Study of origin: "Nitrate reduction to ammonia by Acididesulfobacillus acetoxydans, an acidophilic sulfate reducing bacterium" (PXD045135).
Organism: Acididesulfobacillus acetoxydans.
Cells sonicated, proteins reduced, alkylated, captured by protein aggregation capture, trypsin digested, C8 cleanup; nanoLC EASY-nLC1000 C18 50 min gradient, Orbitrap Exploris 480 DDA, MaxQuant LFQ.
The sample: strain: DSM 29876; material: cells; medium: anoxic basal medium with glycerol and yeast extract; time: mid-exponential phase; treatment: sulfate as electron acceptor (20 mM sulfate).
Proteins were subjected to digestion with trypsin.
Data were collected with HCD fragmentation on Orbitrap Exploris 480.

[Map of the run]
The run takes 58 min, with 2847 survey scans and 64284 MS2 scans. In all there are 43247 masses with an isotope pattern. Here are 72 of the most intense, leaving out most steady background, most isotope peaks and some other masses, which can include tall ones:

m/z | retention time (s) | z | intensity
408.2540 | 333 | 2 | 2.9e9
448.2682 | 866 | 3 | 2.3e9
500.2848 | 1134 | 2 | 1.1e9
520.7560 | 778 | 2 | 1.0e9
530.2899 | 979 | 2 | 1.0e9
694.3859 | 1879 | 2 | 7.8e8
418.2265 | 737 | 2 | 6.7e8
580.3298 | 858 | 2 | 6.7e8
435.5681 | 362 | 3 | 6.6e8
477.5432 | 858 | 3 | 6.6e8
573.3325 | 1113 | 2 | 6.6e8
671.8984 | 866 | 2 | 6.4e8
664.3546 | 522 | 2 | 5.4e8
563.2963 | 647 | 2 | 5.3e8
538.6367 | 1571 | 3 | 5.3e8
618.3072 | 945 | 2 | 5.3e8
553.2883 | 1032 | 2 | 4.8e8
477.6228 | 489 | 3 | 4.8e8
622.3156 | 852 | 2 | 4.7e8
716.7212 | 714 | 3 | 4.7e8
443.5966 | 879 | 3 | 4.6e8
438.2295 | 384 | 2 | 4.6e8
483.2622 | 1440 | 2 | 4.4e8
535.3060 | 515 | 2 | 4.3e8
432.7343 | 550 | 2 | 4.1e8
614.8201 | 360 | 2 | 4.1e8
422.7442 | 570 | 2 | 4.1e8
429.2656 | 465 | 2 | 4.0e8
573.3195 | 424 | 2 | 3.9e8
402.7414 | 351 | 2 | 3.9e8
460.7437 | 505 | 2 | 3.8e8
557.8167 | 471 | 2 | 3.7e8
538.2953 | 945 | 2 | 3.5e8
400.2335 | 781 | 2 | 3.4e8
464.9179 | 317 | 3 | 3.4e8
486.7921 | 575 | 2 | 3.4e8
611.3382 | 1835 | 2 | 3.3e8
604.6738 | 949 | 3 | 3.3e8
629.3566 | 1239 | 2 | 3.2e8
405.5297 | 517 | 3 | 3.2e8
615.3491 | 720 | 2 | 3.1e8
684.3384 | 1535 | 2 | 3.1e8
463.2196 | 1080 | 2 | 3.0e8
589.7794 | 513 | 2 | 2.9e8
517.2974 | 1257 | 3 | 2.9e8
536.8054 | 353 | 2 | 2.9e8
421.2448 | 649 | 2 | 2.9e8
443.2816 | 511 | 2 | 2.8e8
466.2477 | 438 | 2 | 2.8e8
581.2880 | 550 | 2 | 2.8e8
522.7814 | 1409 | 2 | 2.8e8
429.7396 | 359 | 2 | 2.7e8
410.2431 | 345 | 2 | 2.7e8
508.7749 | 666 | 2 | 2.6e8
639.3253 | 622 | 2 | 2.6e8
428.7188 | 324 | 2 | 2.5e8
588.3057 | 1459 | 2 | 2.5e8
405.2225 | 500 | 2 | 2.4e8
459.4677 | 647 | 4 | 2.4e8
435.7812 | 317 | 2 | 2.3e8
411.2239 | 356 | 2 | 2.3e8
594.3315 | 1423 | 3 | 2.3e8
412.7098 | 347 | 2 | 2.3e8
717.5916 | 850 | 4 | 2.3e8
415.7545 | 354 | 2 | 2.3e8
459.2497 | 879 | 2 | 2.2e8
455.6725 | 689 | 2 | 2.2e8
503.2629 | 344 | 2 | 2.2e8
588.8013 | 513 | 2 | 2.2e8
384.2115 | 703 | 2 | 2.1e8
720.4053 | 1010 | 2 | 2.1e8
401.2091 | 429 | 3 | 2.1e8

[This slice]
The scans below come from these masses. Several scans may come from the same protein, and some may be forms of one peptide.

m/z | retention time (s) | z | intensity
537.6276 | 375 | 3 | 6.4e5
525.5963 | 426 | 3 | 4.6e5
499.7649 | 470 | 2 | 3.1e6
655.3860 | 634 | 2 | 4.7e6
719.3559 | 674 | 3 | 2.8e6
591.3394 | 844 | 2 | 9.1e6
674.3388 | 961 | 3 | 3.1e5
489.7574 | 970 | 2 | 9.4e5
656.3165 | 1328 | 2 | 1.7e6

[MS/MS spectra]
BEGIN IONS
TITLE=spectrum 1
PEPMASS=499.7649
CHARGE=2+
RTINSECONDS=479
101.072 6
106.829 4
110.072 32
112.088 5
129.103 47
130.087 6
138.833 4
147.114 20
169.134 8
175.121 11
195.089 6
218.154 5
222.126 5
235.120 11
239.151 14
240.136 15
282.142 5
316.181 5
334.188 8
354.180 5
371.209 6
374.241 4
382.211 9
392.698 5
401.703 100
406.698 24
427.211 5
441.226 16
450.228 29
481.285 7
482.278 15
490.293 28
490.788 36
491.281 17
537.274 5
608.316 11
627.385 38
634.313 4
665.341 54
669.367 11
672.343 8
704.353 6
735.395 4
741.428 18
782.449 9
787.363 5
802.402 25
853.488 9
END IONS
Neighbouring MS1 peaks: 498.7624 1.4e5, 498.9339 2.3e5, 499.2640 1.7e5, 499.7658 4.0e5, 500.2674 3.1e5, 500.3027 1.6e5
Interpreted peaks: {"y1 +R": 175.121, "y5": 537.274, "y6 +A": 608.316, "y7 +G": 665.341, "y8 +H": 802.402, "y8(2+)": 401.703, "y9(2+) +P": 450.228, "b3 +VPH": 334.188, "y8-18(2+)": 392.698, "y9-18(2+)": 441.226, "b3-18": 316.181, "a2": 169.134, "int HG": 195.089, "int PH": 235.120, "imm H": 110.072, "imm R-17": 112.088}
What it could be:
1. VPHGAGFGTR [0.99]

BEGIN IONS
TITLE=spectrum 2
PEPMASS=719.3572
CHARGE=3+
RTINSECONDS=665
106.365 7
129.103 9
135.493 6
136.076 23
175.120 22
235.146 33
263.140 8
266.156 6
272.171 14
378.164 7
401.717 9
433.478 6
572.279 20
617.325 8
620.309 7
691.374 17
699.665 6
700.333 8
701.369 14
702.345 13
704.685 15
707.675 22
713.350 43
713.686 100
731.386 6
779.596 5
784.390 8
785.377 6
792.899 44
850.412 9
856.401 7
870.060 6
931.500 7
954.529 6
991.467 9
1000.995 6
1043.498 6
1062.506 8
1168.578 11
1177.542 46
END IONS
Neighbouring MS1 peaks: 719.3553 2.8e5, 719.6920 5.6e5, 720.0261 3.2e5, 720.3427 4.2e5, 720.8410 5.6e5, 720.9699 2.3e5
Interpreted peaks: {"y1 +R": 175.120, "y4(2+) +EAR": 266.156, "y6 +AE": 731.386, "y7(2+) +A": 401.717, "y15(2+)": 792.899, "y16(2+) +D": 850.412, "b5": 572.279, "b14(2+)": 713.350, "b19(2+)": 991.467, "y13-17(2+)": 700.333, "y15-17(2+)": 784.390, "p-17(3+)": 713.686}
What it could be:
1. QTARDPAQGTAQEAAEEARR [0.90]

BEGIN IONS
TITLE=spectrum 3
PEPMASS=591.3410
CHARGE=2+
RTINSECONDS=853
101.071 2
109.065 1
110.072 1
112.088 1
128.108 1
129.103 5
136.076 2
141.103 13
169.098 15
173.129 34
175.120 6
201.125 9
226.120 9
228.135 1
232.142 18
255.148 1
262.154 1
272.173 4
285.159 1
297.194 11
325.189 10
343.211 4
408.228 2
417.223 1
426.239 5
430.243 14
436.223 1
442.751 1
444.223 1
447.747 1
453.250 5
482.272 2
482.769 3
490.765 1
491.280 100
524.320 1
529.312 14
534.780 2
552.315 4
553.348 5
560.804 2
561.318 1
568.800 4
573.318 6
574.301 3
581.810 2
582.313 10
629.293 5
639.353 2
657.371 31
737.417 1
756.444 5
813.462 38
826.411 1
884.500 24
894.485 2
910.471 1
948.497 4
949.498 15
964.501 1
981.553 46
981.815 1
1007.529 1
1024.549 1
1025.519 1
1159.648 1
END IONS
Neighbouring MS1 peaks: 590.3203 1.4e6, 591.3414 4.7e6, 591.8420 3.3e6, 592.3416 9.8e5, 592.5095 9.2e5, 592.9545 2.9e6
Interpreted peaks: {"y1 +R": 175.120, "y2 +P": 272.173, "y3 +A": 343.211, "y4 +S": 430.243, "y5 +V": 529.312, "y6 +Q": 657.371, "y7 +V": 756.444, "y8 +G": 813.462, "y9 +A": 884.500, "y9(2+)": 442.751, "y10 +P": 981.553, "y10(2+)": 491.280, "b2 +TV": 201.125, "b5 +PAG": 426.239, "y2-17": 255.148, "y10-18(2+)": 482.272, "y10-17(2+)": 482.769, "b5-18": 408.228, "a2": 173.129, "int PA-28": 141.103, "int PA": 169.098, "int PAG": 226.120, "int VQ": 228.135, "int GVQ": 285.159, "int VPAG": 325.189, "int PAGVQ": 453.250, "int PAGVQV": 552.315, "imm Q": 101.071, "imm R-17": 112.088}
What it could be:
1. TVPAGVQVSAPR [0.99]

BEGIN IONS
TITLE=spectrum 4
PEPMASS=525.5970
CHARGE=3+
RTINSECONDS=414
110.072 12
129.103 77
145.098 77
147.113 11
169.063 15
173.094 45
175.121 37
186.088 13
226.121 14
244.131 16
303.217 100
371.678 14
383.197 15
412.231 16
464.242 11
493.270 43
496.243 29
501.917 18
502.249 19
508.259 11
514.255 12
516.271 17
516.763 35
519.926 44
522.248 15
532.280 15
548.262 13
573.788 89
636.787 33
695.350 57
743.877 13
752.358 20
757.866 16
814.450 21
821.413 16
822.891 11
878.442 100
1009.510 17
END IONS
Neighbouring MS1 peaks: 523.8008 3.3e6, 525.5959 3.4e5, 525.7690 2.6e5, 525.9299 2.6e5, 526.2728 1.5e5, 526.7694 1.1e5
Interpreted peaks: {"y1 +R": 175.121, "y2 +K": 303.217, "y4 +ND": 532.280, "y5 +Y": 695.350, "y6(2+) +K": 412.231, "y8 +GE": 1009.510, "y9(2+) +H": 573.788, "y12(2+) +NDK": 752.358, "y12(3+)": 501.917, "b2 +AN": 186.088, "b9(2+)": 522.248, "b11(2+) +ND": 636.787, "y8-18(2+)": 496.243, "b2-17": 169.063, "b5-18": 548.262, "p-17(3+)": 519.926, "int DK": 244.131, "imm H": 110.072, "y12(3+) M+1": 502.249}
What it could be:
1. ANDKHGEKYNDKR [0.99]

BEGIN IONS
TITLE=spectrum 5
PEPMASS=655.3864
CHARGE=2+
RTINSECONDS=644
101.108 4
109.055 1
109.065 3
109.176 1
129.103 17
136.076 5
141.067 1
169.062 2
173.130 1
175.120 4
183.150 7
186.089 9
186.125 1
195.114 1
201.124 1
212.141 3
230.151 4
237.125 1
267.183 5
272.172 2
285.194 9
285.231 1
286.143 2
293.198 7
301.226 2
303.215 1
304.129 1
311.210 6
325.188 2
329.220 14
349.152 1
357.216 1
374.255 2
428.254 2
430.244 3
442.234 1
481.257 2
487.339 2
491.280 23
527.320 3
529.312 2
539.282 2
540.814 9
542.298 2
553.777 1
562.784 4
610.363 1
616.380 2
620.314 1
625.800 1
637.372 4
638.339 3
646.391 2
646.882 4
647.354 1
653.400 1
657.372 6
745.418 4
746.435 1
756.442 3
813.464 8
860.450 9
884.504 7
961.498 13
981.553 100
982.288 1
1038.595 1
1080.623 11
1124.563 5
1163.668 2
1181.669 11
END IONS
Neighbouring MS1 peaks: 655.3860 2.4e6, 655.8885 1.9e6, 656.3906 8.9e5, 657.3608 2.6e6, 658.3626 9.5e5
Compared with scan 3, this peptide measures about 128.09 Da heavier. Shared peaks include that scan's y4, y5, y6, y7, y8, y9, y10 and y10(2+). Shifted by that mass: that scan's b2 to 329.220 (b3 here).
Interpreted peaks: {"y1 +R": 175.120, "y2 +P": 272.172, "y4 +SA": 430.244, "y5 +V": 529.312, "y6 +Q": 657.372, "y7 +V": 756.442, "y8 +G": 813.464, "y9 +A": 884.504, "y10 +P": 981.553, "y10(2+)": 491.280, "y11 +V": 1080.623, "y11(2+)": 540.814, "y12 +T": 1181.669, "b2 +KT": 230.151, "b3 +V": 329.220, "b7": 653.400, "b11": 1038.595, "y12-18": 1163.668, "b2-18": 212.141, "b3-18": 311.210, "a1": 101.108, "a3": 301.226, "int TV-28": 173.130, "int TV": 201.124, "int VPAG": 325.188}
What it could be:
1. KTVPAGVQVSAPR [0.99]

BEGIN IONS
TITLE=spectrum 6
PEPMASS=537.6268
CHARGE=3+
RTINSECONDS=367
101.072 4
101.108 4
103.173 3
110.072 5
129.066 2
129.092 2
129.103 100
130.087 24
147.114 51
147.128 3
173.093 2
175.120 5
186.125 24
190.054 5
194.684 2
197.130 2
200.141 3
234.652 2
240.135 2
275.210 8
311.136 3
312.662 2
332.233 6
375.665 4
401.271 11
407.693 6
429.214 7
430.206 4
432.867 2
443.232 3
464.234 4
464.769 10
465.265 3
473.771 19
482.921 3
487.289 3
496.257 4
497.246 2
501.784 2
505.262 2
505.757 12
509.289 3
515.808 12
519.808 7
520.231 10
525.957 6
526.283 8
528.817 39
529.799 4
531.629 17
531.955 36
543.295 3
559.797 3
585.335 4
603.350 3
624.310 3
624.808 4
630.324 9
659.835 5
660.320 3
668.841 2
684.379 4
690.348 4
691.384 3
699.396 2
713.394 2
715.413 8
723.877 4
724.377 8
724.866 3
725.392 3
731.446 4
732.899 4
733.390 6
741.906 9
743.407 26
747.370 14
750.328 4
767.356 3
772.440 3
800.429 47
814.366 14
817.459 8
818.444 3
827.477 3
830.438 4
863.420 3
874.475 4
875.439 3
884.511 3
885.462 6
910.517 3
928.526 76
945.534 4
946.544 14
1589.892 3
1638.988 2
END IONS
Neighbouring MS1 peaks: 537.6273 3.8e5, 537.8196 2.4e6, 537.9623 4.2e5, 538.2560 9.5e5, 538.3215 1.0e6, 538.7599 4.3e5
Interpreted peaks: {"y1 +K": 147.114, "y2 +K": 275.210, "y5 +QEA": 603.350, "y6 +K": 731.446, "y8(2+) +EL": 487.289, "y11(2+) +DRH": 691.384, "y12(2+) +T": 741.906, "b6": 767.356, "b11(2+)": 668.841, "y1-18": 129.103, "y1-17": 130.087, "y5-18": 585.335, "y12-18(2+)": 732.899, "y12-17(2+)": 733.390, "b6-17": 750.328, "b6-17(2+)": 375.665, "b8-17(2+)": 496.257, "b9-18(2+)": 559.797, "b10-18(2+)": 624.310, "b10-17(2+)": 624.808, "b11-18(2+)": 659.835, "b11-17(2+)": 660.320, "b12-18(2+)": 723.877, "b12-17(2+)": 724.377, "a1": 101.072, "p-18(3+)": 531.629, "p-17(3+)": 531.955, "imm K": 101.108, "imm H": 110.072}
What it could be:
1. QTDRHELKQEAKK [0.95]
Probably co-isolated: TGDRLSLGKK, 2+, precursor 537.82. Ions: y3 332.233, b4 430.206, b5 543.295, b6 630.324, b7 743.407, b8 800.429, b9 928.526

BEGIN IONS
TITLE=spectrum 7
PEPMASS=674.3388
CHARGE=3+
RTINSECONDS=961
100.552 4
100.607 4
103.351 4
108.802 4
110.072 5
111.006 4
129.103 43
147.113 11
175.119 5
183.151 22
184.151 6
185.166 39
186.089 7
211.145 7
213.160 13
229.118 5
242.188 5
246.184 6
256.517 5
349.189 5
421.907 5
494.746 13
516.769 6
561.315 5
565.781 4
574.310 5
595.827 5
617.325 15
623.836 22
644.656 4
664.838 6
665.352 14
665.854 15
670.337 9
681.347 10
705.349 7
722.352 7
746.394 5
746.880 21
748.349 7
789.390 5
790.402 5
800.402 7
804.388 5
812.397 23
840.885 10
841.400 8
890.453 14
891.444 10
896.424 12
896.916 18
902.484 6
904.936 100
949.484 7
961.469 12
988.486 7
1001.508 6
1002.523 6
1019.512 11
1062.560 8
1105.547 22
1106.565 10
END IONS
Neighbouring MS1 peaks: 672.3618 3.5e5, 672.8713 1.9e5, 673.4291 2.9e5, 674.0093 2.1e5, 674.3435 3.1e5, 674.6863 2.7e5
Interpreted peaks: {"y1 +K": 147.113, "y11(2+)": 623.836, "y12(2+) +D": 681.347, "y13(2+) +M": 746.880, "y14(2+) +M": 812.397, "y16(2+) +GQ": 904.936, "y17(2+) +I": 961.469, "b2 +VI": 213.160, "y1-18": 129.103, "y16-17(2+)": 896.424, "a2": 185.166, "a3": 242.188}
What it could be:
1. VIGQMMDGYAARQPERAK [0.90]

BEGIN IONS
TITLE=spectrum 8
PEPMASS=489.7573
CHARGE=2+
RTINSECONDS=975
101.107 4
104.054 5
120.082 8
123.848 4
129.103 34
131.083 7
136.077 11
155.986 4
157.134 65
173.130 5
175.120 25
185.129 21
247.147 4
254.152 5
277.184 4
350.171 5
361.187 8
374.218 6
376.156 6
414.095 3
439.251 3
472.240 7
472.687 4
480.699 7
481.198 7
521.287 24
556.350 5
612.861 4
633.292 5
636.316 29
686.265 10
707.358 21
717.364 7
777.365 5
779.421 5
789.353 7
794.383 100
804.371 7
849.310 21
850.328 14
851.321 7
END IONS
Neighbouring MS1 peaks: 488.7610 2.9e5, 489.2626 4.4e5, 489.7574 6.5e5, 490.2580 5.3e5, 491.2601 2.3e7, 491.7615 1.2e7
Interpreted peaks: {"y1 +R": 175.120, "y3 +QA": 374.218, "y4 +F": 521.287, "y5 +D": 636.316, "y6 +A": 707.358, "y7 +S": 794.383, "b2 +AL": 185.129, "y7-17": 777.365, "b3-18": 254.152, "a2": 157.134, "imm F": 120.082}
What it could be:
1. ALSADFQAR [0.99]

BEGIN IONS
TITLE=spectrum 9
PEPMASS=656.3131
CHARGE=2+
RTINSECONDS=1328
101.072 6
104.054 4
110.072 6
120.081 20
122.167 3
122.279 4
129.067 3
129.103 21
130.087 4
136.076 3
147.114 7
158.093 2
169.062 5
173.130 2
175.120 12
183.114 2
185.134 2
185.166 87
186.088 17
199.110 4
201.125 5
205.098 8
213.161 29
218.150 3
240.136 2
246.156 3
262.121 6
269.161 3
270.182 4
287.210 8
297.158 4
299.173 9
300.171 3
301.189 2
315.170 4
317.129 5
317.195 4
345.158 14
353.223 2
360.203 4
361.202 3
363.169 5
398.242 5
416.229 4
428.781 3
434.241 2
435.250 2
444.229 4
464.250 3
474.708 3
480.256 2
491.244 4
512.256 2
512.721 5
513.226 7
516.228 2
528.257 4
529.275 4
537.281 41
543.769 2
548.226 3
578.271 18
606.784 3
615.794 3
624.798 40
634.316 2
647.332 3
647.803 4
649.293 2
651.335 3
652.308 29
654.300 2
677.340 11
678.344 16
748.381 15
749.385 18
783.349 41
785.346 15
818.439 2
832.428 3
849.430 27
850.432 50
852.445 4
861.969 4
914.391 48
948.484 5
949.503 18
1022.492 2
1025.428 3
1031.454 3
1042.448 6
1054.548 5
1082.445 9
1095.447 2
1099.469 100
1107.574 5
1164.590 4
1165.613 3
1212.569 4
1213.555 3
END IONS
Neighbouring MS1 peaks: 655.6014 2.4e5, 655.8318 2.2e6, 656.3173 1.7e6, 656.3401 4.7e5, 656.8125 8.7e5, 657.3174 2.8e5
Interpreted peaks: {"y1 +R": 175.120, "y2 +A": 246.156, "y3 +A": 317.195, "y4 +Y": 480.256, "y5 +G": 537.281, "y6 +D": 652.308, "y7 +M": 783.349, "y8 +M": 914.391, "y9 +Q": 1042.448, "y10 +G": 1099.469, "y11(2+) +I": 606.784, "b2 +VI": 213.161, "b3 +G": 270.182, "b4 +Q": 398.242, "y1-17": 158.093, "y3-17": 300.171, "y9-17": 1025.428, "y9-18(2+)": 512.721, "y10-17": 1082.445, "b5-17": 512.256, "a2": 185.166, "p-17(2+)": 647.803, "int GQ": 186.088, "int IGQ": 299.173, "int GQM": 317.129, "imm Q": 101.072, "imm M": 104.054, "imm Y": 136.076}
What it could be:
1. VIGQMMDGYAAR [0.99]
Probably co-isolated: FGGTVTAVSMGGAR, 2+, precursor 655.83. Ions: b2 205.098, b3 262.121, y4 360.203, b4 363.169, y5 491.244, y6 578.271, y7 677.340, y8 748.381, y9 849.430

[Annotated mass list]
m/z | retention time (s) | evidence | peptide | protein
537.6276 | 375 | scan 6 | QTDRHELKQEAKK | PSP1 C-terminal domain protein (A0A8S0XUY7)
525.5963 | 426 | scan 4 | ANDKHGEKYNDKR | PSP1 C-terminal domain protein (A0A8S0XUY7)
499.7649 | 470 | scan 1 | VPHGAGFGTR | PSP1 C-terminal domain protein (A0A8S0XUY7)
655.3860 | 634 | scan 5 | KTVPAGVQVSAPR | PSP1 C-terminal domain protein (A0A8S0XUY7)
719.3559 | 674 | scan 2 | QTARDPAQGTAQEAAEEARR | Exo-alpha-sialidase (A0A8S0Y4R9)
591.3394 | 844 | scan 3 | TVPAGVQVSAPR | PSP1 C-terminal domain protein (A0A8S0XUY7)
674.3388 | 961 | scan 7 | VIGQMMDGYAARQPERAK | Exo-alpha-sialidase (A0A8S0Y4R9)
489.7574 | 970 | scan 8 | ALSADFQAR | Exo-alpha-sialidase (A0A8S0Y4R9)
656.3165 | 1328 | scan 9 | VIGQMMDGYAAR | Exo-alpha-sialidase (A0A8S0Y4R9)

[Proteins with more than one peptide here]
- Scans 1, 3, 4, 5 and 6: 5 peptides of PSP1 C-terminal domain protein (DEACI_0501, A0A8S0XUY7). These scans cover residues 250-259, 262-274 and 290-314 of its 330 residues.
- Scans 2, 7, 8 and 9: 4 peptides of Exo-alpha-sialidase (DEACI_2063, A0A8S0Y4R9). These scans cover residues 255-272, 343-351 and 358-377 of its 463 residues.